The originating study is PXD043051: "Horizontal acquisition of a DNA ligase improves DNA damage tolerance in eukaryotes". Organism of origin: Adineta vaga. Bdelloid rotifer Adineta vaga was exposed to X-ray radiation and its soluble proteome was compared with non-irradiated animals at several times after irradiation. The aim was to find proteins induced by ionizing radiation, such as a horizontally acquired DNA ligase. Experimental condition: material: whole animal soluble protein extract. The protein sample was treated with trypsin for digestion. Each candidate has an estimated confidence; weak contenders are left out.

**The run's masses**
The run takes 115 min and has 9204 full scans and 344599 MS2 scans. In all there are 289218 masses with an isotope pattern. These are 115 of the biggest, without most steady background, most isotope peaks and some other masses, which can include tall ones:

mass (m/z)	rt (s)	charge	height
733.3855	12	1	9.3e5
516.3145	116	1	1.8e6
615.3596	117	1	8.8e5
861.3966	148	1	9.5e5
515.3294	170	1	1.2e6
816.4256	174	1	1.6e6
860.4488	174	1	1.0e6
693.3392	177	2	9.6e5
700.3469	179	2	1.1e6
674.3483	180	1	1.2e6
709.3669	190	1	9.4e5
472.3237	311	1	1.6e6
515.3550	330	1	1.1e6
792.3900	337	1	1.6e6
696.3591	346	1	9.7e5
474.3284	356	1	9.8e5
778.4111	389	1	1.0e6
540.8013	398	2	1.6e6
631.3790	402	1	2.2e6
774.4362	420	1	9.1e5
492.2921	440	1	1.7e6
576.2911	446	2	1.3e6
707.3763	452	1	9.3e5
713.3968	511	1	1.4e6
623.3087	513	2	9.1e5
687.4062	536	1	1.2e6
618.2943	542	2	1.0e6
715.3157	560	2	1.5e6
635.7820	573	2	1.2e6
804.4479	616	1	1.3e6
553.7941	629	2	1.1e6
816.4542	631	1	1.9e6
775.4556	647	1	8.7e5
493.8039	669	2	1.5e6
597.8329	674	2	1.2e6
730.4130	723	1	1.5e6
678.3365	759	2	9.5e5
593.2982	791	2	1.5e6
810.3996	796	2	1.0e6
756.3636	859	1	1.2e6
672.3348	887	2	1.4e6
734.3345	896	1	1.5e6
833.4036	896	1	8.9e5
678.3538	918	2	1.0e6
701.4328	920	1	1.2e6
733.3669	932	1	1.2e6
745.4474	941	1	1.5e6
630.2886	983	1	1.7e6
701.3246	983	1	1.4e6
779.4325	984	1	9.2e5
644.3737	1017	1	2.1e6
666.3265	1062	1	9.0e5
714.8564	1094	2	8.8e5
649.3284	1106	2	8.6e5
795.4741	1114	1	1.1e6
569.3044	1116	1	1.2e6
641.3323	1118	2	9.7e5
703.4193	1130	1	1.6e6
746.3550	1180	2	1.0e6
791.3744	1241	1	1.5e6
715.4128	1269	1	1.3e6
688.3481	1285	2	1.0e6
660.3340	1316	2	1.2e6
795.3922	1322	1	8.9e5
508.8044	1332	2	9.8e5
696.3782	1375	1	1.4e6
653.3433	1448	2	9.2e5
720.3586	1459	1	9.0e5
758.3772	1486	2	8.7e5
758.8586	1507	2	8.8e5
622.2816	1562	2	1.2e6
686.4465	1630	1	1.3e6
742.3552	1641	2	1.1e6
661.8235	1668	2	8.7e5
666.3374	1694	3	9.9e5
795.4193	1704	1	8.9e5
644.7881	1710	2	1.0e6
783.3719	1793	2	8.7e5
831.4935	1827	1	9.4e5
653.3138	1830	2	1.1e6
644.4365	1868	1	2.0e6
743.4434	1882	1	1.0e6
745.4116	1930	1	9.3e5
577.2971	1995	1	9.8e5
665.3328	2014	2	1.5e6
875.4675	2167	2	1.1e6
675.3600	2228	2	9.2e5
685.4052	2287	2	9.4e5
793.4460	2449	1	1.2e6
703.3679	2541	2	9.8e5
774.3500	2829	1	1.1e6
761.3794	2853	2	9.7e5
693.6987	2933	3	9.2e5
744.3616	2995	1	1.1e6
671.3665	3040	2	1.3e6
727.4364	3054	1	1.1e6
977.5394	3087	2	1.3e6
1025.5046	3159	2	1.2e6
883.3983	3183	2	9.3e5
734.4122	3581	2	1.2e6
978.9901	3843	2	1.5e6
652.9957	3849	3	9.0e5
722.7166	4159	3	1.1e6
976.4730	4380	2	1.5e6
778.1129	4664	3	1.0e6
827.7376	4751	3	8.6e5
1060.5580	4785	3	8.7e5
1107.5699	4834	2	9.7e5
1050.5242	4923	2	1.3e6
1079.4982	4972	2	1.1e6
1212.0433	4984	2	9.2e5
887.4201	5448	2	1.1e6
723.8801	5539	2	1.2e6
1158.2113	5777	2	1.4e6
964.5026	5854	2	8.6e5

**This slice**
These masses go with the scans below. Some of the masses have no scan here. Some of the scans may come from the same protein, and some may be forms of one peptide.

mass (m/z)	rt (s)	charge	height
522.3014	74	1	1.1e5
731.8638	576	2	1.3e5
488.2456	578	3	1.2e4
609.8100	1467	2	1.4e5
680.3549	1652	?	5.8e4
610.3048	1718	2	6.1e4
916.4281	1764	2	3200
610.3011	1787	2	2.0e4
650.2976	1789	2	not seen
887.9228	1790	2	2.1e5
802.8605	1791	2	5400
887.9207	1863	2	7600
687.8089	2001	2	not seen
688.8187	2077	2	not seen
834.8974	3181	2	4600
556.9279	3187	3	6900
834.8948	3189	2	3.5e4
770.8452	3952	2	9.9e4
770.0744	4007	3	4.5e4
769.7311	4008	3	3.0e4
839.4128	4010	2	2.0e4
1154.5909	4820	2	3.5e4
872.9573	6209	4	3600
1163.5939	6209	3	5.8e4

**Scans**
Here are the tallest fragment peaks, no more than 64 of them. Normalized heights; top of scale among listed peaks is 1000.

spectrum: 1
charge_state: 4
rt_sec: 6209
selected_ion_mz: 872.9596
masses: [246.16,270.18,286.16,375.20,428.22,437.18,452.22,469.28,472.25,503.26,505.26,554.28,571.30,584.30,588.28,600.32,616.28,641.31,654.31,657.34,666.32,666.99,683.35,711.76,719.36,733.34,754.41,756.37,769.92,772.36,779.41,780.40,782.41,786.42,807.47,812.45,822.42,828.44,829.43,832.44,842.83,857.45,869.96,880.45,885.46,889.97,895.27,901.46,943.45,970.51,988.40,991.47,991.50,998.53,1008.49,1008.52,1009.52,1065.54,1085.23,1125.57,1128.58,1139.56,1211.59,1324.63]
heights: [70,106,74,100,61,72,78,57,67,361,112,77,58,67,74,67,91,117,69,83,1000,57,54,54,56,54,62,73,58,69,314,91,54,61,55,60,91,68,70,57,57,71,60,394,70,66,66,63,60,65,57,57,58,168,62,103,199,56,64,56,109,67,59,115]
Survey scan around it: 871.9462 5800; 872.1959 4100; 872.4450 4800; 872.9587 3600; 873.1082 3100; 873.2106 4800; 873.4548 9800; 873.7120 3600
Best hit: GVIWNSDLIETLELQNLLLNAMQTIYGAEAR
Estimated probability: 99%
Source protein: Succinate dehydrogenase [ubiquinone] flavoprotein subunit, mitochondrial (EDS130_LOCUS12588, A0A814DMV3, Adineta ricciae)
Peak annotations:
246.16  y(2) +AR
375.20  y(3) +E
503.26  y(5) +GA
666.32  y(6) +Y
779.41  y(7) +I
880.45  y(8) +T
1008.52  y(9) +Q
1139.56  y(10) +M
1324.63  y(12) +NA
719.36  y(13) 2+ +L
832.44  y(15) 2+ +LL
270.18  b(3) +GVI
657.34  b(6) +WNS
772.36  b(7) +D
885.46  b(8) +L
998.53  b(9) +I
428.22  y(4)-H2O
991.47  y(9)-NH3
654.31  y(12)-NH3 2+
1065.54  y(19)-H2O 2+
1211.59  b(11)-NH3
857.45  a(8)
469.28  int LQNL

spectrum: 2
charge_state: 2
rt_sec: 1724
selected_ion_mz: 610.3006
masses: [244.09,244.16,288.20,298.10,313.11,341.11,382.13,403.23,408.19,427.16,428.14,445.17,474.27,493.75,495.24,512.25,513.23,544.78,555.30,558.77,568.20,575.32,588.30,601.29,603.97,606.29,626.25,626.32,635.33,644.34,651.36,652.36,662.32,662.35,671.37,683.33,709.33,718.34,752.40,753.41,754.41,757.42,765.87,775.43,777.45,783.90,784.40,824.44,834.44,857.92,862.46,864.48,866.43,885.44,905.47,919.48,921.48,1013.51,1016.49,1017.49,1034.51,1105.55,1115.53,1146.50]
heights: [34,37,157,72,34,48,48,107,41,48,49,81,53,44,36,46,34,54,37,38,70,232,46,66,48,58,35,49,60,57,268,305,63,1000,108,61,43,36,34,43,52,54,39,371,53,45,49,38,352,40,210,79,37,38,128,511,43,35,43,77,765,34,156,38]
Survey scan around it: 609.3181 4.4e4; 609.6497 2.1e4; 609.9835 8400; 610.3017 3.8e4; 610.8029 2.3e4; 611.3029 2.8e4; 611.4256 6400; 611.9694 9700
Best hit: NAN[Deamidated]GSISTADLR
Estimated probability: 99%
Source protein: Succinate dehydrogenase [ubiquinone] flavoprotein subunit, mitochondrial (EDS130_LOCUS12588, A0A814DMV3, Adineta ricciae)
Peak annotations:
288.20  y(2) +LR
403.23  y(3) +D
474.27  y(4) +A
575.32  y(5) +T
662.35  y(6) +S
775.43  y(7) +I
862.46  y(8) +S
919.48  y(9) +G
1034.51  y(10) +N[Deamidated]
1105.55  y(11) +A
445.17  b(5)
644.34  y(6)-H2O
757.42  y(7)-H2O
1016.49  y(10)-H2O
1017.49  y(10)-NH3
341.11  b(4)-NH3
427.16  b(5)-H2O
428.14  b(5)-NH3
601.29  precursor-H2O 2+
244.09  int AN[Deamidated]G

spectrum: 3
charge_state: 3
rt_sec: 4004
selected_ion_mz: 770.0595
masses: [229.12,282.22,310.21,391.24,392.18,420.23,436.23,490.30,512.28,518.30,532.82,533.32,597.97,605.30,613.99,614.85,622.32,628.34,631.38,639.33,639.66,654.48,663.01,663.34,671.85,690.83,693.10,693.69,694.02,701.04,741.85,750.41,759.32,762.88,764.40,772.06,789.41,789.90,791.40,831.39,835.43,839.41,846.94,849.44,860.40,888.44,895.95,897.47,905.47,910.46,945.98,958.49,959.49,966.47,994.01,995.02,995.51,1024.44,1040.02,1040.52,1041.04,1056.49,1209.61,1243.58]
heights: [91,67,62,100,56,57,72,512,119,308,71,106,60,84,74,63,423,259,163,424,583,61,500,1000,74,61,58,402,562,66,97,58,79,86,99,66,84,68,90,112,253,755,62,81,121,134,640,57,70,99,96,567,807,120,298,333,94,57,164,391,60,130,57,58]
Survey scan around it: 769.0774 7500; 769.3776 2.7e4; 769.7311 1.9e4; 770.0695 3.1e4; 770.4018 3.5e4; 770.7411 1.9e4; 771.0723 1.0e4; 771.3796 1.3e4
Best hit: [Gln->pyro-Glu]-QPIPVLPTVHYNMGGVPTNYK
Estimated probability: 90%
Source protein: Succinate dehydrogenase [ubiquinone] flavoprotein subunit, mitochondrial (EDS130_LOCUS12588, A0A814DMV3, Adineta ricciae)
Peak annotations:
622.32  y(5)
835.43  y(8) +GGV
966.47  y(9) +M
1243.58  y(11) +YN
690.83  y(12) 2+ +H
839.41  y(15) 2+ +PTV
895.95  y(16) 2+ +L
994.01  y(18) 2+ +PV
663.01  y(18) 3+
518.30  b(5)
631.38  b(6) +L
614.85  b(11) 2+
671.85  b(12) 2+ +N
605.30  y(5)-NH3
663.34  b(12)-NH3 2+
490.30  a(5)
764.40  precursor-NH3 3+
310.21  int IPV

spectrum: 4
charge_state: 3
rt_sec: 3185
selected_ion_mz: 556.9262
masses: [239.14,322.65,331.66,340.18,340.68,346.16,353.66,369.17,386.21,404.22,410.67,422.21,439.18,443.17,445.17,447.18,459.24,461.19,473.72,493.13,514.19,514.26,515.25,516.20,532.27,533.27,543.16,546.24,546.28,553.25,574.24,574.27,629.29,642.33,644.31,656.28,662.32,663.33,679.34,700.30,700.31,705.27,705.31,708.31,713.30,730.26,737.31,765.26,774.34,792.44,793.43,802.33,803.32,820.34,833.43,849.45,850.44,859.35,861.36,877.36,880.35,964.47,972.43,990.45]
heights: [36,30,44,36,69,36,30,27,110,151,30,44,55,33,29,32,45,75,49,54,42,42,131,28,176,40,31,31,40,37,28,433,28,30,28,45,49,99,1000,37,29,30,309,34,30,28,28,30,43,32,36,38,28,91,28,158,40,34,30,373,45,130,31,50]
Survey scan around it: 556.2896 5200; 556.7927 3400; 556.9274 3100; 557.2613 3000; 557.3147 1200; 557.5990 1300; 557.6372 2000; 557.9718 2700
Best hit: KGC[Carbamidomethyl]DLMDGIFQEQK
Estimated probability: 99%
Source protein: Succinate dehydrogenase [ubiquinone] flavoprotein subunit, mitochondrial (EDS130_LOCUS12588, A0A814DMV3, Adineta ricciae)
Peak annotations:
404.22  y(3) +EQK
532.27  y(4) +Q
679.34  y(5) +F
340.18  y(5) 2+
792.44  y(6) +I
849.45  y(7) +G
964.47  y(8) +D
662.32  y(11) 2+ +DLM
346.16  b(3) +KGC[Carbamidomethyl]
461.19  b(4) +D
574.27  b(5) +L
705.31  b(6) +M
820.34  b(7) +D
410.67  b(7) 2+
877.36  b(8) +G
439.18  b(8) 2+
990.45  b(9) +I
386.21  y(3)-H2O
514.26  y(4)-H2O
515.25  y(4)-NH3
331.66  y(5)-NH3 2+
443.17  b(4)-H2O
802.33  b(7)-H2O
803.32  b(7)-NH3
859.35  b(8)-H2O
972.43  b(9)-H2O

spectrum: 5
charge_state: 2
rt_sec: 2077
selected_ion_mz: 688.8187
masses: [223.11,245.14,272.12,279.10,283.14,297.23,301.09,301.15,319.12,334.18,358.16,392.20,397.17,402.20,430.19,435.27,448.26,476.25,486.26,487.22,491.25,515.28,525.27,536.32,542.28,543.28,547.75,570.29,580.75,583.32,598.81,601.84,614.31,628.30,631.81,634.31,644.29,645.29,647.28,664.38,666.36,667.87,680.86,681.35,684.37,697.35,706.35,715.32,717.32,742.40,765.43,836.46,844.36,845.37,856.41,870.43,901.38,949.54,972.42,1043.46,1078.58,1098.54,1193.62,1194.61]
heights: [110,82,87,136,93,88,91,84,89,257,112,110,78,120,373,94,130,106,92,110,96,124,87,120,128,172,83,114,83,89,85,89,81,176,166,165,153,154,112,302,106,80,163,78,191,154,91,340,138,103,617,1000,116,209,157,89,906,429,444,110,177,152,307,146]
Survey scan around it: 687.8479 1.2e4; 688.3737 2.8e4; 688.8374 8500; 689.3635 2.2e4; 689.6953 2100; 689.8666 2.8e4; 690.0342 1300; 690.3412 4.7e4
Best hit: GLYAAGEAAC[Carbamidomethyl]ASVH
Estimated probability: 90%
Source protein: Succinate dehydrogenase [ubiquinone] flavoprotein subunit, mitochondrial (EDS130_LOCUS12588, A0A814DMV3, Adineta ricciae)
Peak annotations:
644.29  y(6)
715.32  y(7) +A
358.16  y(7) 2+
844.36  y(8) +E
901.38  y(9) +G
972.42  y(10) +A
1043.46  y(11) +A
334.18  b(3) +GLY
476.25  b(5) +AA
448.26  a(5)

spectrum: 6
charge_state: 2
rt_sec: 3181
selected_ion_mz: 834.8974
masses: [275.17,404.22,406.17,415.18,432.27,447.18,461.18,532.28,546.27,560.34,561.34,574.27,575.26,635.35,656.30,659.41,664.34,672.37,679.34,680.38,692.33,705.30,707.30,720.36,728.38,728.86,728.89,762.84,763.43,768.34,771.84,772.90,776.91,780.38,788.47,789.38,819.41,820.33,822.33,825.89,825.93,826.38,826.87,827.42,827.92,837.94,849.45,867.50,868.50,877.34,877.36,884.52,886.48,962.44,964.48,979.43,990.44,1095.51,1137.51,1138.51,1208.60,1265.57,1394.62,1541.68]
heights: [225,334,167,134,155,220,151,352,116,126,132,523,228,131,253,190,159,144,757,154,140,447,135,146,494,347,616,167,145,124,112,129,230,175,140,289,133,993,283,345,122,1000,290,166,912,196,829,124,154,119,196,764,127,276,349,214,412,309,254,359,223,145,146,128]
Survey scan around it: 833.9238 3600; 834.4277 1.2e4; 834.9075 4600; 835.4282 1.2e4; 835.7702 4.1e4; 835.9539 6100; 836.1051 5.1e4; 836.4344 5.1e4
The same neutral mass as scan 4, in a different charge state and at about the same time. Shared peaks include that scan's b(7), b(8), b(9), y(3), y(4), y(5), y(7) and y(8).
Best hit: KGC[Carbamidomethyl]DLMDGIFQEQK
Estimated probability: 99%
Source protein: Succinate dehydrogenase [ubiquinone] flavoprotein subunit, mitochondrial (EDS130_LOCUS12588, A0A814DMV3, Adineta ricciae)
Peak annotations:
275.17  y(2) +QK
404.22  y(3) +E
532.28  y(4) +Q
679.34  y(5) +F
849.45  y(7) +GI
964.48  y(8) +D
1095.51  y(9) +M
1208.60  y(10) +L
461.18  b(4)
574.27  b(5) +L
705.30  b(6) +M
820.33  b(7) +D
877.36  b(8) +G
990.44  b(9) +I
1137.51  b(10) +F
1265.57  b(11) +Q
1394.62  b(12) +E
546.27  a(5)
825.89  precursor-H2O 2+
826.38  precursor-NH3 2+
1138.51  b(10) 13C

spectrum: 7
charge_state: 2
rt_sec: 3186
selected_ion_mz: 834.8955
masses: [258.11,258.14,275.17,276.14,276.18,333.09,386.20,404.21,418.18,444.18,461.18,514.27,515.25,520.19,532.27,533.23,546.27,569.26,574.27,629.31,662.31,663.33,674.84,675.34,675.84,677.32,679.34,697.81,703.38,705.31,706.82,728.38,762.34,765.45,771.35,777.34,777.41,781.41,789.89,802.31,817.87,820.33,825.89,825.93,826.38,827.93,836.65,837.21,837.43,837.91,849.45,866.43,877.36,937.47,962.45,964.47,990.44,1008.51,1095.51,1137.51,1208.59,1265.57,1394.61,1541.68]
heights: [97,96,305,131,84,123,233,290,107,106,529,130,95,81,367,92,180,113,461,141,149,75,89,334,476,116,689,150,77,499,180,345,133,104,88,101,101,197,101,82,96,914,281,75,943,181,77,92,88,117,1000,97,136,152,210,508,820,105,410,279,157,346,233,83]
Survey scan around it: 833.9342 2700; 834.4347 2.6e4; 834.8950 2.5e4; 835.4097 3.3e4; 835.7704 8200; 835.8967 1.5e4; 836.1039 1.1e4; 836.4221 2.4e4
Same precursor as scan 6 and at about the same time. Recurring here: that scan's y(2), y(3), y(4), y(5), y(7), y(8), y(9) and y(10).
Best hit: KGC[Carbamidomethyl]DLMDGIFQEQK
Estimated probability: 99%
Source protein: Succinate dehydrogenase [ubiquinone] flavoprotein subunit, mitochondrial (EDS130_LOCUS12588, A0A814DMV3, Adineta ricciae)
Peak annotations:
275.17  y(2) +QK
404.21  y(3) +E
532.27  y(4) +Q
679.34  y(5) +F
849.45  y(7) +GI
964.47  y(8) +D
1095.51  y(9) +M
1208.59  y(10) +L
662.31  y(11) 2+ +D
461.18  b(4)
574.27  b(5) +L
705.31  b(6) +M
820.33  b(7) +D
877.36  b(8) +G
990.44  b(9) +I
1137.51  b(10) +F
569.26  b(10) 2+
1265.57  b(11) +Q
1394.61  b(12) +E
697.81  b(12) 2+
258.14  y(2)-NH3
386.20  y(3)-H2O
514.27  y(4)-H2O
515.25  y(4)-NH3
802.31  b(7)-H2O
546.27  a(5)
677.32  a(6)
962.45  a(9)
825.89  precursor-H2O 2+
826.38  precursor-NH3 2+
258.11  int QE
276.14  int FQ
333.09  int GC[Carbamidomethyl]D
533.23  int FQEQ

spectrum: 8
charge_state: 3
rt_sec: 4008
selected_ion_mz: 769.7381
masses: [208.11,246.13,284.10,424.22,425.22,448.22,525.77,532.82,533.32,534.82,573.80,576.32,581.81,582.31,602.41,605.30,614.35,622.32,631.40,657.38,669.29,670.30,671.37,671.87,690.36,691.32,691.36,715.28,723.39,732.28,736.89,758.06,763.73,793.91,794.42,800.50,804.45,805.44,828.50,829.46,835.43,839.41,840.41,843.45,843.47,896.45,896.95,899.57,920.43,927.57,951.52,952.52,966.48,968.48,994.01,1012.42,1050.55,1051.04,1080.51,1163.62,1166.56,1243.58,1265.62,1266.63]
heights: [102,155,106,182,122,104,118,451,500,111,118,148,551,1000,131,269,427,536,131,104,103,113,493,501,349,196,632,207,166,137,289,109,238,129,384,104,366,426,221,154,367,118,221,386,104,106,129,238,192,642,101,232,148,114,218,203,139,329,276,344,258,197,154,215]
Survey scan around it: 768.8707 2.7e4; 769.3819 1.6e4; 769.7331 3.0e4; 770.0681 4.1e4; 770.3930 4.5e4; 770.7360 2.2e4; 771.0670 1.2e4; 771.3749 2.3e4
Best hit: no peptide assigned

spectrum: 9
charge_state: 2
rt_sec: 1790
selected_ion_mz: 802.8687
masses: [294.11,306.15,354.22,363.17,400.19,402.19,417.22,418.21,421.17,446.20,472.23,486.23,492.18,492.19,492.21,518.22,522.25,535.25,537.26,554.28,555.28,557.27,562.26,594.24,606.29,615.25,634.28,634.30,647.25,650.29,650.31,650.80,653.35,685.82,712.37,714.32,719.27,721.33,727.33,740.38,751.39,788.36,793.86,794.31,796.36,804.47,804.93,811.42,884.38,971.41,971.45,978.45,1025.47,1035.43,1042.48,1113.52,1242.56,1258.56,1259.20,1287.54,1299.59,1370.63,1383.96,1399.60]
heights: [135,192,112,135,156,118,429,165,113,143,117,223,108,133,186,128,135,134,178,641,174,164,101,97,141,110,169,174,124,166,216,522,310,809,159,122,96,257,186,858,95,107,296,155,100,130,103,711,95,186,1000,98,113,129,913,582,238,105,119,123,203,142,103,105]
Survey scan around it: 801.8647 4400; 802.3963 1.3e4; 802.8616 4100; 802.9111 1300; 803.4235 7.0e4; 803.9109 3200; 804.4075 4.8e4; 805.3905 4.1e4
Best hit: YAAGEAAC[Carbamidomethyl]ASVHGANR
Estimated probability: 99%
Source protein: Succinate dehydrogenase [ubiquinone] flavoprotein subunit, mitochondrial (EDS130_LOCUS12588, A0A814DMV3, Adineta ricciae)
Peak annotations:
417.22  y(4)
554.28  y(5) +H
653.35  y(6) +V
740.38  y(7) +S
811.42  y(8) +A
971.45  y(9) +C[Carbamidomethyl]
486.23  y(9) 2+
1042.48  y(10) +A
1113.52  y(11) +A
557.27  y(11) 2+
1242.56  y(12) +E
1299.59  y(13) +G
650.29  y(13) 2+
1370.63  y(14) +A
685.82  y(14) 2+
721.33  y(15) 2+ +A
306.15  b(3) +YAA
363.17  b(4) +G
492.21  b(5) +E
634.28  b(7) +AA
794.31  b(8) +C[Carbamidomethyl]
400.19  y(4)-NH3
537.26  y(5)-NH3
1025.47  y(10)-NH3
606.29  a(7)
793.86  precursor-H2O 2+

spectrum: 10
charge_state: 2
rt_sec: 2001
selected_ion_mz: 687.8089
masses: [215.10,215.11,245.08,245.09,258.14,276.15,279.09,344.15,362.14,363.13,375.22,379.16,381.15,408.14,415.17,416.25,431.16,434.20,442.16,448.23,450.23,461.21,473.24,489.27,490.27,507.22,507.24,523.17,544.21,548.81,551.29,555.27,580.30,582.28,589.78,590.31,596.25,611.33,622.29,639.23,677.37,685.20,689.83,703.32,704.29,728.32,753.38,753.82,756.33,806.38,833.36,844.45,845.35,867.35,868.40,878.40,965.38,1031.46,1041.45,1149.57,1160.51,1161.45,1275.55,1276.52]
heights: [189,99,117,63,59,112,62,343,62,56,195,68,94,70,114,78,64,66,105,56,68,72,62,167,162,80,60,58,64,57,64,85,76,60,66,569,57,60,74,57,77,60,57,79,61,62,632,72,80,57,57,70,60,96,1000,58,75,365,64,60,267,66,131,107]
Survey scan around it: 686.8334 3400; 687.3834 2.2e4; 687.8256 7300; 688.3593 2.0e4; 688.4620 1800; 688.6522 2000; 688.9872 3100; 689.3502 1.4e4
Best hit: VDEYDYSNLEK
Estimated probability: 99%
Source protein: Succinate dehydrogenase [ubiquinone] flavoprotein subunit, mitochondrial (EDS130_LOCUS12588, A0A814DMV3, Adineta ricciae)
Peak annotations:
276.15  y(2) +EK
590.31  y(5) +SNL
753.38  y(6) +Y
868.40  y(7) +D
1031.46  y(8) +Y
1160.51  y(9) +E
1275.55  y(10) +D
215.10  b(2) +VD
344.15  b(3) +E
258.14  y(2)-H2O
507.24  y(8)-H2O 2+
245.08  int DE
408.14  int DEY
442.16  int YDY
523.17  int DEYD

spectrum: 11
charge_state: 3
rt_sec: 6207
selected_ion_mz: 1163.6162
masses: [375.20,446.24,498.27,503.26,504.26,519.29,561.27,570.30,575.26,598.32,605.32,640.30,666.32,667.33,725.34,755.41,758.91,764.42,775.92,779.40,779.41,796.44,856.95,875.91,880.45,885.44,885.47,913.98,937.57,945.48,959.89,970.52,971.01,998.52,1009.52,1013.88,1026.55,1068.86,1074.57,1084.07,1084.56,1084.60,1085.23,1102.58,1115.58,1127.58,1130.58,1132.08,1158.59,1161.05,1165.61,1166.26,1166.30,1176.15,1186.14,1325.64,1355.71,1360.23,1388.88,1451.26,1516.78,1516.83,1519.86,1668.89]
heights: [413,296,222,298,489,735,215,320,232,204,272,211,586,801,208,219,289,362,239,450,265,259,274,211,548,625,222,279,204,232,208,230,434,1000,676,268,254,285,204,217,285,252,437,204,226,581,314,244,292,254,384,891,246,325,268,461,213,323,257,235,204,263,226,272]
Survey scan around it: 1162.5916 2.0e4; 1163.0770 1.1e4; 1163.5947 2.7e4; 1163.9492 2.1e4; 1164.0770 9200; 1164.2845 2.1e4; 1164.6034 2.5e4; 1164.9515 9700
Same neutral mass as scan 1, at another charge and at about the same time. Shared peaks include scan 1's b(9), y(3), y(5), y(6), y(7) and y(8).
Best hit: GVIWNSDLIETLELQNLLLNAMQTIYGAEAR
Estimated probability: 90%
Source protein: Succinate dehydrogenase [ubiquinone] flavoprotein subunit, mitochondrial (EDS130_LOCUS12588, A0A814DMV3, Adineta ricciae)
Peak annotations:
375.20  y(3) +EAR
446.24  y(4) +A
503.26  y(5) +G
666.32  y(6) +Y
779.40  y(7) +I
880.45  y(8) +T
1074.57  y(19) 2+
570.30  b(5)
885.44  b(8) +SDL
998.52  b(9) +I
1127.58  b(10) +E
561.27  y(10)-H2O 2+
1451.26  y(26)-H2O 2+
640.30  b(6)-NH3

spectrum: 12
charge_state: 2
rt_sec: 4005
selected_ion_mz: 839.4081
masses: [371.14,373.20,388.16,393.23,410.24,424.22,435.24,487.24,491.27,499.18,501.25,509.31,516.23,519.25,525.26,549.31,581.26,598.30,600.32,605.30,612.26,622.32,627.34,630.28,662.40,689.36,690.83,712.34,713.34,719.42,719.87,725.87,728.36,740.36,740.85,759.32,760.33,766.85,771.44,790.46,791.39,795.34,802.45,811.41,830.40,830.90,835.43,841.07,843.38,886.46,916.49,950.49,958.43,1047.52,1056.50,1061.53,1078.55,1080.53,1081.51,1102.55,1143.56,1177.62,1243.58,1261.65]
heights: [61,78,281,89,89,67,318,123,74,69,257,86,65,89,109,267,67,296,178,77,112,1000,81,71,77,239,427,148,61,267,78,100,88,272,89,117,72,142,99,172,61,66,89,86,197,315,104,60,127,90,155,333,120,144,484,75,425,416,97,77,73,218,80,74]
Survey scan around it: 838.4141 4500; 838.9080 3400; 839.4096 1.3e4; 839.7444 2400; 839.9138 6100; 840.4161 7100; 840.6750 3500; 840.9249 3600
Compared with scan 3, the neutral mass is about 630.36 Da lighter. The peaks in common include that scan's y(5), y(8), y(11) and y(12) 2+.
Best hit: PTVHYNMGGVPTNYK
Estimated probability: 99%
Source protein: Succinate dehydrogenase [ubiquinone] flavoprotein subunit, mitochondrial (EDS130_LOCUS12588, A0A814DMV3, Adineta ricciae)
Peak annotations:
424.22  y(3) +NYK
525.26  y(4) +T
622.32  y(5) +P
835.43  y(8) +GGV
1080.53  y(10) +NM
1243.58  y(11) +Y
690.83  y(12) 2+ +H
740.36  y(13) 2+ +V
435.24  b(4)
598.30  b(5) +Y
712.34  b(6) +N
843.38  b(7) +M
1056.50  b(10) +GGV
605.30  y(5)-NH3
830.40  precursor-H2O 2+
830.90  precursor-NH3 2+
501.25  int TVHY

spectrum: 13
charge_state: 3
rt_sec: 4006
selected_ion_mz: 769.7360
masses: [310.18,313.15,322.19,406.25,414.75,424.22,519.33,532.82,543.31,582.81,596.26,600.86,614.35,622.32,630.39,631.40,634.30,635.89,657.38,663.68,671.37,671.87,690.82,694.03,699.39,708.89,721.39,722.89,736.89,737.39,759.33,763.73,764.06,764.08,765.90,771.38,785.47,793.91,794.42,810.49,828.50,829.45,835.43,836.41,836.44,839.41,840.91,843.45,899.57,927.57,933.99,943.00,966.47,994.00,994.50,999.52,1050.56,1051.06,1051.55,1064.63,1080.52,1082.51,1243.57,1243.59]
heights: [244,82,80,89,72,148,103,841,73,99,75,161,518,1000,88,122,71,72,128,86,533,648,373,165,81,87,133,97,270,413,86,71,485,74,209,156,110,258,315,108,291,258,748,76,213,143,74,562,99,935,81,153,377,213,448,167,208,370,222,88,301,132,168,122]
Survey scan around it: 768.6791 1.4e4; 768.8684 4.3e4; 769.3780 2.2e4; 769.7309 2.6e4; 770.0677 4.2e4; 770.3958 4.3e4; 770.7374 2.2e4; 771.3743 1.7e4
Best hit: none found

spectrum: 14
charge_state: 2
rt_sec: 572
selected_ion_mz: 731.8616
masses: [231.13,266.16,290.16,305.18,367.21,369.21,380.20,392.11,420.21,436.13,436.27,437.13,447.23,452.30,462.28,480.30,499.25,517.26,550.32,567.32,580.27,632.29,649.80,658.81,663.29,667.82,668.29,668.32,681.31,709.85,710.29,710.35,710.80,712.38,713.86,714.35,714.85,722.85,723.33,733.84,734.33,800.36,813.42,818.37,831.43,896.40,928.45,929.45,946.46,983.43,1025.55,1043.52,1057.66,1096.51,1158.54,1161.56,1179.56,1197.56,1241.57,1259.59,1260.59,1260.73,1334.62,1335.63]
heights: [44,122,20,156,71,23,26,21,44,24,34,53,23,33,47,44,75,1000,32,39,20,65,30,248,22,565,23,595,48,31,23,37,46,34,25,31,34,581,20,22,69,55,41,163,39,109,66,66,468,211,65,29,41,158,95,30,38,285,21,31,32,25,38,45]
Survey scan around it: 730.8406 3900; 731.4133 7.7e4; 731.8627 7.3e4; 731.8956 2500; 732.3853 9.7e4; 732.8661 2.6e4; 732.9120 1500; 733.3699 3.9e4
Best hit: KHTLSYTDPDTGK
Estimated probability: 99%
Source protein: Succinate dehydrogenase [ubiquinone] flavoprotein subunit, mitochondrial (EDS130_LOCUS12588, A0A814DMV3, Adineta ricciae)
Peak annotations:
305.18  y(3) +TGK
420.21  y(4) +D
517.26  y(5) +P
632.29  y(6) +D
896.40  y(8) +YT
983.43  y(9) +S
1096.51  y(10) +L
1197.56  y(11) +T
1334.62  y(12) +H
667.82  y(12) 2+
266.16  b(2) +KH
367.21  b(3) +T
480.30  b(4) +L
567.32  b(5) +S
831.43  b(7) +YT
946.46  b(8) +D
1043.52  b(9) +P
1158.54  b(10) +D
1259.59  b(11) +T
658.81  b(12) 2+ +G
499.25  y(5)-H2O
1179.56  y(11)-H2O
462.28  b(4)-H2O
712.38  b(6)-H2O
813.42  b(7)-H2O
928.45  b(8)-H2O
929.45  b(8)-NH3
1241.57  b(11)-H2O
649.80  b(12)-H2O 2+
452.30  a(4)
722.85  precursor-H2O 2+
668.32  y(12) 2+ 13C
1260.59  b(11) 13C
1335.63  y(12) 13C

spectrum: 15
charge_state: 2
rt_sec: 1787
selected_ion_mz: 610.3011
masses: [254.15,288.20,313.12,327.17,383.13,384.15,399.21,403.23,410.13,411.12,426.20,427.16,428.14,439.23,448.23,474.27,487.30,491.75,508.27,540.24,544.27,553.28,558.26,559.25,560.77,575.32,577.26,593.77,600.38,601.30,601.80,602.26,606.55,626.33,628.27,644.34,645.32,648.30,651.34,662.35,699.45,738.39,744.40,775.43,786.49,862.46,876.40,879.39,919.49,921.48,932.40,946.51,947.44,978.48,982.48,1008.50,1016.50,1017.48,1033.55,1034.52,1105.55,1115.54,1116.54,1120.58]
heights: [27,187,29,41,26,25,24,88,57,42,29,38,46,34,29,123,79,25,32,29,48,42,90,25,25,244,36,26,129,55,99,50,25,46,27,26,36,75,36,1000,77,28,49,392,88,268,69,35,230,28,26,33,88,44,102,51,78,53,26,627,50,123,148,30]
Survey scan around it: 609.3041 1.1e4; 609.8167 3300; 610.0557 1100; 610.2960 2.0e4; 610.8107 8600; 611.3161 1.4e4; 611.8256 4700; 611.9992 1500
The same precursor as scan 2. Recurring here: that scan's y(4), y(5), y(6), y(7), y(8), y(9), y(10) and y(11).
Best hit: NAN[Deamidated]GSISTADLR
Estimated probability: 99%
Source protein: Succinate dehydrogenase [ubiquinone] flavoprotein subunit, mitochondrial (EDS130_LOCUS12588, A0A814DMV3, Adineta ricciae)
Peak annotations:
288.20  y(2) +LR
403.23  y(3) +D
474.27  y(4) +A
575.32  y(5) +T
662.35  y(6) +S
775.43  y(7) +I
862.46  y(8) +S
919.49  y(9) +G
1034.52  y(10) +N[Deamidated]
1105.55  y(11) +A
553.28  y(11) 2+
558.26  b(6)
932.40  b(10)
644.34  y(6)-H2O
645.32  y(6)-NH3
1016.50  y(10)-H2O
1017.48  y(10)-NH3
544.27  y(11)-H2O 2+
427.16  b(5)-H2O
428.14  b(5)-NH3
540.24  b(6)-H2O
601.30  precursor-H2O 2+
601.80  precursor-NH3 2+

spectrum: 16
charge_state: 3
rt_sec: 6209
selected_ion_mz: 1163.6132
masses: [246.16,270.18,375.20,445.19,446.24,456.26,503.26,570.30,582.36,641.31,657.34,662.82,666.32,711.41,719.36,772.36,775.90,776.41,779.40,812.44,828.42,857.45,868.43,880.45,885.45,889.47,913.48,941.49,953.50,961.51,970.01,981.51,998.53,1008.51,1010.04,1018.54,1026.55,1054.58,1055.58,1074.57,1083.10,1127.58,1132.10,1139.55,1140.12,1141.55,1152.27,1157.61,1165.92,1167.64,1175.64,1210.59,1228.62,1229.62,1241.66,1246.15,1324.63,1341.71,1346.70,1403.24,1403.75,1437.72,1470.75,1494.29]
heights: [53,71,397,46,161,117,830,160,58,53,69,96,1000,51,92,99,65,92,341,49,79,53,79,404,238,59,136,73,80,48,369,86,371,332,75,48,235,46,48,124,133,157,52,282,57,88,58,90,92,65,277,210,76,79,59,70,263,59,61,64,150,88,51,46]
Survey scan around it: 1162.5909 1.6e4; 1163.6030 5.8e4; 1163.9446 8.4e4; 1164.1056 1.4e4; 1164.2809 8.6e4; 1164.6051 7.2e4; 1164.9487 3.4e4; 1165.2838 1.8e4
Same neutral mass as scan 1, in a different charge state and at about the same time. The peaks in common include that scan's y(5), y(6), y(7), y(8), y(9), y(10), y(12) and y(13) 2+.
Best hit: GVIWNSDLIETLELQNLLLNAMQTIYGAEAR
Estimated probability: 99%
Source protein: Succinate dehydrogenase [ubiquinone] flavoprotein subunit, mitochondrial (EDS130_LOCUS12588, A0A814DMV3, Adineta ricciae)
Peak annotations:
246.16  y(2) +AR
375.20  y(3) +E
446.24  y(4) +A
503.26  y(5) +G
666.32  y(6) +Y
779.40  y(7) +I
880.45  y(8) +T
1008.51  y(9) +Q
1139.55  y(10) +M
1210.59  y(11) +A
1324.63  y(12) +N
662.82  y(12) 2+
1437.72  y(13) +L
719.36  y(13) 2+
775.90  y(14) 2+ +L
889.47  y(16) 2+ +NL
953.50  y(17) 2+ +Q
1010.04  y(18) 2+ +L
1074.57  y(19) 2+ +E
1246.15  y(22) 2+ +ETL
270.18  b(3) +GVI
456.26  b(4) +W
570.30  b(5) +N
657.34  b(6) +S
772.36  b(7) +D
885.45  b(8) +L
998.53  b(9) +I
1127.58  b(10) +E
1228.62  b(11) +T
1341.71  b(12) +L
1470.75  b(13) +E
981.51  b(9)-NH3
857.45  a(8)
1157.61  precursor-H2O 3+
445.19  int NAMQ
776.41  y(14) 2+ 13C
1229.62  b(11) 13C

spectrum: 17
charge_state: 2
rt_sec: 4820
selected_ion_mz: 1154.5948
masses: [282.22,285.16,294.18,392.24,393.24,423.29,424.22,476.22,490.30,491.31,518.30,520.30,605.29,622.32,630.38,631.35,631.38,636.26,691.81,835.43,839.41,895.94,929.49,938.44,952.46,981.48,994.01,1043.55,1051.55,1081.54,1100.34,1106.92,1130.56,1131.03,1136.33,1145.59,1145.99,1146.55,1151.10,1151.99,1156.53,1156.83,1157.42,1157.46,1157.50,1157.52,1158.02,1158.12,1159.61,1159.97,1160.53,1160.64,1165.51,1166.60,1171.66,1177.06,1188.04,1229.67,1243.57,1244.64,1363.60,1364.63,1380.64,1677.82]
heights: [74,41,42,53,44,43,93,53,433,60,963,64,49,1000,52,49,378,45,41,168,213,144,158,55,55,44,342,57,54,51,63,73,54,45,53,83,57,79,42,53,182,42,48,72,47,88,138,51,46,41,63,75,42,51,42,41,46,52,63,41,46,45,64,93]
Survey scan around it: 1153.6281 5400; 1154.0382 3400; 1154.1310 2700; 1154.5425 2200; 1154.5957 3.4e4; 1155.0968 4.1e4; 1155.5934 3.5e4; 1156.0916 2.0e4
The same neutral mass as scan 3, at another charge, but 14 min later. Shared peaks include scan 3's b(5), b(6), y(5), y(8), y(11), y(15) 2+, y(16) 2+ and y(18) 2+.
Best hit: [Gln->pyro-Glu]-QPIPVLPTVHYNMGGVPTNYK
Estimated probability: 90%
Source protein: Succinate dehydrogenase [ubiquinone] flavoprotein subunit, mitochondrial (EDS130_LOCUS12588, A0A814DMV3, Adineta ricciae)
Peak annotations:
424.22  y(3) +NYK
622.32  y(5) +PT
835.43  y(8) +GGV
1243.57  y(11) +YNM
1380.64  y(12) +H
1677.82  y(15) +PTV
839.41  y(15) 2+
895.94  y(16) 2+ +L
994.01  y(18) 2+ +PV
518.30  b(5)
631.38  b(6) +L
1081.54  b(20) 2+
605.29  y(5)-NH3
1363.60  y(12)-NH3
294.18  a(3)
490.30  a(5)
1145.59  precursor-H2O 2+
423.29  int IPVL

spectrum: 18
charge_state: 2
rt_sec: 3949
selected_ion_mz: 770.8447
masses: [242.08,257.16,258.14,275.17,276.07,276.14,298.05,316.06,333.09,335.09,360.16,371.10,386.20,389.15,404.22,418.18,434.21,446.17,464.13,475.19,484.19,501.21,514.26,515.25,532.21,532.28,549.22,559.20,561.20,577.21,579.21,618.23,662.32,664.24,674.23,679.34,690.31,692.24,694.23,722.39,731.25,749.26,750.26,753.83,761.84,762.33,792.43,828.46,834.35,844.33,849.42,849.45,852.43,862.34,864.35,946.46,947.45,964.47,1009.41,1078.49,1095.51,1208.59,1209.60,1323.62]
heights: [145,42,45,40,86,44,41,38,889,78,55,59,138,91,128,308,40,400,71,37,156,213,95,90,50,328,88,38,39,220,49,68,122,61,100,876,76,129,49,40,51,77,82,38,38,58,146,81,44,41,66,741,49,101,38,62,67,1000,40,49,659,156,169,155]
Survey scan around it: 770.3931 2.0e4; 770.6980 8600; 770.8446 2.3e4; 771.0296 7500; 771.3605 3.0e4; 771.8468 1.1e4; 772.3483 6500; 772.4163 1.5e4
Compared with scan 4, this peptide measures about 128.08 Da lighter. The peaks in common include scan 4's y(3), y(4), y(5), y(6), y(7), y(8) and y(11) 2+. Shifted by that mass: scan 4's b(8) to 749.26 (b(7) here).
Best hit: GC[Carbamidomethyl]DLMDGIFQEQK
Estimated probability: 99%
Source protein: Succinate dehydrogenase [ubiquinone] flavoprotein subunit, mitochondrial (EDS130_LOCUS12588, A0A814DMV3, Adineta ricciae)
Peak annotations:
275.17  y(2) +QK
404.22  y(3) +E
532.28  y(4) +Q
679.34  y(5) +F
792.43  y(6) +I
849.45  y(7) +G
964.47  y(8) +D
1095.51  y(9) +M
1208.59  y(10) +L
1323.62  y(11) +D
662.32  y(11) 2+
333.09  b(3) +GC[Carbamidomethyl]D
446.17  b(4) +L
577.21  b(5) +M
692.24  b(6) +D
749.26  b(7) +G
862.34  b(8) +I
1009.41  b(9) +F
258.14  y(2)-NH3
386.20  y(3)-H2O
514.26  y(4)-H2O
515.25  y(4)-NH3
946.46  y(8)-H2O
947.45  y(8)-NH3
1078.49  y(9)-NH3
559.20  b(5)-H2O
674.23  b(6)-H2O
731.25  b(7)-H2O
844.33  b(8)-H2O
418.18  a(4)
549.22  a(5)
664.24  a(6)
834.35  a(8)
761.84  precursor-H2O 2+
762.33  precursor-NH3 2+
276.07  int C[Carbamidomethyl]D
276.14  int FQ
360.16  int DLM
389.15  int C[Carbamidomethyl]DL
475.19  int DLMD
1209.60  y(10) 13C

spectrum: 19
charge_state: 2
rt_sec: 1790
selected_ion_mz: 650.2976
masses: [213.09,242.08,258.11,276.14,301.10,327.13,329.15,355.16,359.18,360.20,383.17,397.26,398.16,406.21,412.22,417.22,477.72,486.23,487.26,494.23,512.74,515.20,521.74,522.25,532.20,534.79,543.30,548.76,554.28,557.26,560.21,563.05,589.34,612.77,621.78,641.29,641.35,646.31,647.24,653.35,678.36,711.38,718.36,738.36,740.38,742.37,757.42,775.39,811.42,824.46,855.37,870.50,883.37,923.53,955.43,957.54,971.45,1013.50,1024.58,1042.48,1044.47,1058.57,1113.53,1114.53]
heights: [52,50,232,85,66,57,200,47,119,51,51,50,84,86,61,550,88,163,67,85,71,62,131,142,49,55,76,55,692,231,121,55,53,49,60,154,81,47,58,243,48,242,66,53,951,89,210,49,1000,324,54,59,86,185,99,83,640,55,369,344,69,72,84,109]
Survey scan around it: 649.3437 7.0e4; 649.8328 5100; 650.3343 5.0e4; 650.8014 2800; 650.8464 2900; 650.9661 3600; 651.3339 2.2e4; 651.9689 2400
Relative to scan 9, the neutral mass is about 305.14 Da lighter. Recurring here: that scan's y(6), y(7), y(8), y(9), y(9) 2+, y(10), y(11) and y(11) 2+. Shifted by that mass: that scan's b(7) to 329.15 (b(4) here).
Best hit: GEAAC[Carbamidomethyl]ASVHGANR
Estimated probability: 99%
Source protein: Succinate dehydrogenase [ubiquinone] flavoprotein subunit, mitochondrial (EDS130_LOCUS12588, A0A814DMV3, Adineta ricciae)
Peak annotations:
360.20  y(3) +ANR
417.22  y(4) +G
554.28  y(5) +H
653.35  y(6) +V
740.38  y(7) +S
811.42  y(8) +A
406.21  y(8) 2+
971.45  y(9) +C[Carbamidomethyl]
486.23  y(9) 2+
1042.48  y(10) +A
521.74  y(10) 2+
1113.53  y(11) +A
557.26  y(11) 2+
621.78  y(12) 2+ +E
258.11  b(3) +GEA
329.15  b(4) +A
560.21  b(6) +C[Carbamidomethyl]A
647.24  b(7) +S
883.37  b(9) +VH
512.74  y(10)-H2O 2+
548.76  y(11)-NH3 2+
641.29  precursor-H2O 2+
522.25  y(10) 2+ 13C
1114.53  y(11) 13C

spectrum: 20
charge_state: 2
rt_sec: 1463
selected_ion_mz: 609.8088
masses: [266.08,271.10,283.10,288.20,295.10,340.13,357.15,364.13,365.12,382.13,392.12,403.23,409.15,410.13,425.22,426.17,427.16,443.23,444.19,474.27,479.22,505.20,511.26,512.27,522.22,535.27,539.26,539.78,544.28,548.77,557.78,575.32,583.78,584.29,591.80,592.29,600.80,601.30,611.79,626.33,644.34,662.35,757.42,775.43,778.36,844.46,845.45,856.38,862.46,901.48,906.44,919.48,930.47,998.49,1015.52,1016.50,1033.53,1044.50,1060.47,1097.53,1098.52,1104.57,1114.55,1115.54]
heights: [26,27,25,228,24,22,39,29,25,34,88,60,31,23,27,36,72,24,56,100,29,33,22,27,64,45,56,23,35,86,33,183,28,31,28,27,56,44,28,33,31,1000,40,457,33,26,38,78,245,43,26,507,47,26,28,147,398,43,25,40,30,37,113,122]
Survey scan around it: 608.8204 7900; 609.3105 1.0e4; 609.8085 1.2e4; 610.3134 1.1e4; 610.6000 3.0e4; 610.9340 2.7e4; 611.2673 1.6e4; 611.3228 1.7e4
Against scan 2, the neutral mass is about 0.98 Da lighter. Shared peaks include that scan's y(2), y(3), y(4), y(5), y(6), y(7), y(8) and y(9). Moved by the same mass: scan 2's b(5) to 444.19, y(10) to 1033.53, y(11) to 1104.57.
Best hit: NANGSISTADLR
Estimated probability: 99%
Source protein: Succinate dehydrogenase [ubiquinone] flavoprotein subunit, mitochondrial (EDS130_LOCUS12588, A0A814DMV3, Adineta ricciae)
Peak annotations:
288.20  y(2) +LR
403.23  y(3) +D
474.27  y(4) +A
575.32  y(5) +T
662.35  y(6) +S
775.43  y(7) +I
862.46  y(8) +S
919.48  y(9) +G
1033.53  y(10) +N
1104.57  y(11) +A
357.15  b(4)
444.19  b(5) +S
1044.50  b(11)
644.34  y(6)-H2O
757.42  y(7)-H2O
844.46  y(8)-H2O
901.48  y(9)-H2O
1015.52  y(10)-H2O
1016.50  y(10)-NH3
544.28  y(11)-NH3 2+
283.10  b(3)-NH3
340.13  b(4)-NH3
426.17  b(5)-H2O
427.16  b(5)-NH3
539.26  b(6)-H2O
600.80  precursor-H2O 2+
601.30  precursor-NH3 2+

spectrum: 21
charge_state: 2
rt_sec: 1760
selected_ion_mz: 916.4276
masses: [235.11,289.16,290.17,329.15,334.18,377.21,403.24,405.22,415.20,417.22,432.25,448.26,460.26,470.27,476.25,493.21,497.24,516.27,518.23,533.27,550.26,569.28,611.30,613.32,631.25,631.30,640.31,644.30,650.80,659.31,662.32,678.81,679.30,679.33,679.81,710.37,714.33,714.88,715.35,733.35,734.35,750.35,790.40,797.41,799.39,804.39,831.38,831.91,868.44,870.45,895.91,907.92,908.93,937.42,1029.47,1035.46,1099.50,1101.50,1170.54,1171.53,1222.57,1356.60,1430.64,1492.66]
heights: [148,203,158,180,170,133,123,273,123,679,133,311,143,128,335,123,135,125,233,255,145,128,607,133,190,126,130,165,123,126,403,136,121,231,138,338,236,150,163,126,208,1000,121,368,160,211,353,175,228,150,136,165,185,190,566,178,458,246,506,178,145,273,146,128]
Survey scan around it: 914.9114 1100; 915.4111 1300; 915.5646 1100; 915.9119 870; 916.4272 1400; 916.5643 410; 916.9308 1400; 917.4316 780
Against scan 5, the neutral mass is about 455.22 Da heavier. Recurring here: scan 5's b(3) and b(5). Shifted by that mass: that scan's y(6) to 1099.50 (y(10) here), y(7) to 1170.54 (y(11) here), y(9) to 1356.60 (y(13) here).
Best hit: GLYAAGEAAC[Carbamidomethyl]ASVH[Carbamidomethyl]GANR
Estimated probability: 75%
Source protein: Succinate dehydrogenase [ubiquinone] flavoprotein subunit, mitochondrial (EDS130_LOCUS12588, A0A814DMV3, Adineta ricciae), if the peptide is right
Peak annotations:
289.16  y(2) +NR
417.22  y(4) +GA
611.30  y(5) +H[Carbamidomethyl]
710.37  y(6) +V
797.41  y(7) +S
868.44  y(8) +A
1099.50  y(10) +AC[Carbamidomethyl]
550.26  y(10) 2+
1170.54  y(11) +A
1356.60  y(13) +GE
678.81  y(13) 2+
714.33  y(14) 2+ +A
831.38  y(16) 2+ +YA
334.18  b(3) +GLY
405.22  b(4) +A
476.25  b(5) +A
533.27  b(6) +G
662.32  b(7) +E
733.35  b(8) +A
804.39  b(9) +A
1035.46  b(11) +C[Carbamidomethyl]A
644.30  b(7)-H2O
715.35  b(8)-H2O
448.26  a(5)
907.92  precursor-NH3 2+
235.11  int YA
329.15  int AAGE

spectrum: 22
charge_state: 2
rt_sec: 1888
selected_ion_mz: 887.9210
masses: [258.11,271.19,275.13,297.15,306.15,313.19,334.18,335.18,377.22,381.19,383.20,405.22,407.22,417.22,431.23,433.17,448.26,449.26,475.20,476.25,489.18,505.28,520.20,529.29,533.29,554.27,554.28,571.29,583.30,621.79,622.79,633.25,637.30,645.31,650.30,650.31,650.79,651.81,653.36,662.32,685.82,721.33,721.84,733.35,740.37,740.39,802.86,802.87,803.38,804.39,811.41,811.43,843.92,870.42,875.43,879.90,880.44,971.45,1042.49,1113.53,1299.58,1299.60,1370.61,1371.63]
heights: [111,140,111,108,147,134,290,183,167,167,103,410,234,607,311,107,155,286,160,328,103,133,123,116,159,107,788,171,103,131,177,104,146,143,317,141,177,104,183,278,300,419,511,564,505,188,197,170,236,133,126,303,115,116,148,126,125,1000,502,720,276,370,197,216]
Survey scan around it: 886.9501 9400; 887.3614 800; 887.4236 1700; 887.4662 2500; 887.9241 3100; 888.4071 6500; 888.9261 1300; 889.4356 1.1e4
Compared with scan 9, the neutral mass is about 170.10 Da heavier. Recurring here: scan 9's y(9), y(10), y(11), y(13), y(13) 2+, y(14), y(14) 2+ and y(15) 2+. Moved by the same mass: scan 9's b(3) to 476.25 (b(5) here), b(5) to 662.32 (b(7) here), b(7) to 804.39 (b(9) here).
Best hit: GLYAAGEAAC[Carbamidomethyl]ASVHGANR
Estimated probability: 99%
Source protein: Succinate dehydrogenase [ubiquinone] flavoprotein subunit, mitochondrial (EDS130_LOCUS12588, A0A814DMV3, Adineta ricciae)
Peak annotations:
417.22  y(4)
554.28  y(5) +H
653.36  y(6) +V
740.37  y(7) +S
811.41  y(8) +A
971.45  y(9) +C[Carbamidomethyl]
1042.49  y(10) +A
1113.53  y(11) +A
621.79  y(12) 2+ +E
1299.58  y(13) +G
650.30  y(13) 2+
1370.61  y(14) +A
685.82  y(14) 2+
721.33  y(15) 2+ +A
802.87  y(16) 2+ +Y
334.18  b(3) +GLY
405.22  b(4) +A
476.25  b(5) +A
662.32  b(7) +GE
733.35  b(8) +A
804.39  b(9) +A
377.22  a(4)
448.26  a(5)
258.11  int AGE
306.15  int YAA
381.19  int SVHG
721.84  y(15) 2+ 13C
803.38  y(16) 2+ 13C

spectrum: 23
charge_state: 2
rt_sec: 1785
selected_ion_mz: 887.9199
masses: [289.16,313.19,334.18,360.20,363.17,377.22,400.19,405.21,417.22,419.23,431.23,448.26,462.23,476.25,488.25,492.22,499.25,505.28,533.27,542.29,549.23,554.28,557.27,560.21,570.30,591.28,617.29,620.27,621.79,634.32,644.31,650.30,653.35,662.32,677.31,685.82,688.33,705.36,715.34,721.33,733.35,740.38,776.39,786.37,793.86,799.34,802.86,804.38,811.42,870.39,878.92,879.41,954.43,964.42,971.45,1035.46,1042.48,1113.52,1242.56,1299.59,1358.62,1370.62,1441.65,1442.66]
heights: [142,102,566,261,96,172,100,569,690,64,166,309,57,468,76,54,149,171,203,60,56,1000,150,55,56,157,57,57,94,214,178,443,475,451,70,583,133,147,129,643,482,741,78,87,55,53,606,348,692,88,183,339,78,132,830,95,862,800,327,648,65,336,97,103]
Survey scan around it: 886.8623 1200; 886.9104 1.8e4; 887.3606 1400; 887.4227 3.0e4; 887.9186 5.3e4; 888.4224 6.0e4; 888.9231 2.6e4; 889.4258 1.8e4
Same precursor as scan 22, but 2 min earlier. Recurring here: scan 22's y(11), y(12) 2+, y(13), y(13) 2+, y(14), y(14) 2+, y(15) 2+ and y(16) 2+.
Best hit: GLYAAGEAAC[Carbamidomethyl]ASVHGANR
Estimated probability: 99%
Source protein: Succinate dehydrogenase [ubiquinone] flavoprotein subunit, mitochondrial (EDS130_LOCUS12588, A0A814DMV3, Adineta ricciae)
Peak annotations:
289.16  y(2) +NR
360.20  y(3) +A
417.22  y(4) +G
554.28  y(5) +H
653.35  y(6) +V
740.38  y(7) +S
811.42  y(8) +A
971.45  y(9) +C[Carbamidomethyl]
1042.48  y(10) +A
1113.52  y(11) +A
557.27  y(11) 2+
1242.56  y(12) +E
621.79  y(12) 2+
1299.59  y(13) +G
650.30  y(13) 2+
1370.62  y(14) +A
685.82  y(14) 2+
1441.65  y(15) +A
721.33  y(15) 2+
802.86  y(16) 2+ +Y
334.18  b(3) +GLY
405.21  b(4) +A
476.25  b(5) +A
533.27  b(6) +G
662.32  b(7) +E
733.35  b(8) +A
804.38  b(9) +A
964.42  b(10) +C[Carbamidomethyl]
1035.46  b(11) +A
1358.62  b(14) +SVH
400.19  y(4)-NH3
954.43  y(9)-NH3
677.31  y(14)-NH3 2+
793.86  y(16)-H2O 2+
644.31  b(7)-H2O
715.34  b(8)-H2O
786.37  b(9)-H2O
377.22  a(4)
448.26  a(5)
505.28  a(6)
634.32  a(7)
705.36  a(8)
776.39  a(9)
878.92  precursor-H2O 2+
879.41  precursor-NH3 2+
363.17  int YAAG
419.23  int LYAA
1442.66  y(15) 13C

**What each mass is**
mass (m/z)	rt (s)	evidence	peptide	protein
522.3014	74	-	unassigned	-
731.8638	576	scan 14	KHTLSYTDPDTGK	Succinate dehydrogenase [ubiquinone] flavoprotein subunit, mitochondrial (A0A814DMV3)
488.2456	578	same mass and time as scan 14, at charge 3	KHTLSYTDPDTGK	Succinate dehydrogenase [ubiquinone] flavoprotein subunit, mitochondrial (A0A814DMV3)
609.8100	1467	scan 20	NANGSISTADLR	Succinate dehydrogenase [ubiquinone] flavoprotein subunit, mitochondrial (A0A814DMV3)
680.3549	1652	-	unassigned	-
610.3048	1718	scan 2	NAN[Deamidated]GSISTADLR	Succinate dehydrogenase [ubiquinone] flavoprotein subunit, mitochondrial (A0A814DMV3)
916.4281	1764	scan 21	GLYAAGEAAC[Carbamidomethyl]ASVH[Carbamidomethyl]GANR (uncertain)	Succinate dehydrogenase [ubiquinone] flavoprotein subunit, mitochondrial (A0A814DMV3), if the peptide is right
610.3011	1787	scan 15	NAN[Deamidated]GSISTADLR	Succinate dehydrogenase [ubiquinone] flavoprotein subunit, mitochondrial (A0A814DMV3)
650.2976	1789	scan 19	GEAAC[Carbamidomethyl]ASVHGANR	Succinate dehydrogenase [ubiquinone] flavoprotein subunit, mitochondrial (A0A814DMV3)
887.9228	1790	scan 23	GLYAAGEAAC[Carbamidomethyl]ASVHGANR	Succinate dehydrogenase [ubiquinone] flavoprotein subunit, mitochondrial (A0A814DMV3)
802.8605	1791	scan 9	YAAGEAAC[Carbamidomethyl]ASVHGANR	Succinate dehydrogenase [ubiquinone] flavoprotein subunit, mitochondrial (A0A814DMV3)
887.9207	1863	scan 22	GLYAAGEAAC[Carbamidomethyl]ASVHGANR	Succinate dehydrogenase [ubiquinone] flavoprotein subunit, mitochondrial (A0A814DMV3)
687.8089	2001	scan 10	VDEYDYSNLEK	Succinate dehydrogenase [ubiquinone] flavoprotein subunit, mitochondrial (A0A814DMV3)
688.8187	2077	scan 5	GLYAAGEAAC[Carbamidomethyl]ASVH	Succinate dehydrogenase [ubiquinone] flavoprotein subunit, mitochondrial (A0A814DMV3)
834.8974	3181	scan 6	KGC[Carbamidomethyl]DLMDGIFQEQK	Succinate dehydrogenase [ubiquinone] flavoprotein subunit, mitochondrial (A0A814DMV3)
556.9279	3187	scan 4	KGC[Carbamidomethyl]DLMDGIFQEQK	Succinate dehydrogenase [ubiquinone] flavoprotein subunit, mitochondrial (A0A814DMV3)
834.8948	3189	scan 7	KGC[Carbamidomethyl]DLMDGIFQEQK	Succinate dehydrogenase [ubiquinone] flavoprotein subunit, mitochondrial (A0A814DMV3)
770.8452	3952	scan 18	GC[Carbamidomethyl]DLMDGIFQEQK	Succinate dehydrogenase [ubiquinone] flavoprotein subunit, mitochondrial (A0A814DMV3)
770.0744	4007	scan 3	[Gln->pyro-Glu]-QPIPVLPTVHYNMGGVPTNYK	Succinate dehydrogenase [ubiquinone] flavoprotein subunit, mitochondrial (A0A814DMV3)
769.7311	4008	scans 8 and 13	unassigned	-
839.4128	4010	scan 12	PTVHYNMGGVPTNYK	Succinate dehydrogenase [ubiquinone] flavoprotein subunit, mitochondrial (A0A814DMV3)
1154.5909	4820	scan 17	[Gln->pyro-Glu]-QPIPVLPTVHYNMGGVPTNYK	Succinate dehydrogenase [ubiquinone] flavoprotein subunit, mitochondrial (A0A814DMV3)
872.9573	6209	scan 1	GVIWNSDLIETLELQNLLLNAMQTIYGAEAR	Succinate dehydrogenase [ubiquinone] flavoprotein subunit, mitochondrial (A0A814DMV3)
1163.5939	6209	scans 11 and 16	GVIWNSDLIETLELQNLLLNAMQTIYGAEAR	Succinate dehydrogenase [ubiquinone] flavoprotein subunit, mitochondrial (A0A814DMV3)

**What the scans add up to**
- Scans 1, 2, 3, 4, 5, 6, 7, 9, 10, 11, 12, 14, 15, 16, 17, 18, 19, 20, 22 and 23: 12 peptides of Succinate dehydrogenase [ubiquinone] flavoprotein subunit, mitochondrial (EDS130_LOCUS12588, A0A814DMV3, Adineta ricciae). These scans cover residues 397-417, 433-450, 500-511, 533-546, 554-584, 600-610 and 627-639 of its 667 residues. Scan 21 may belong here too.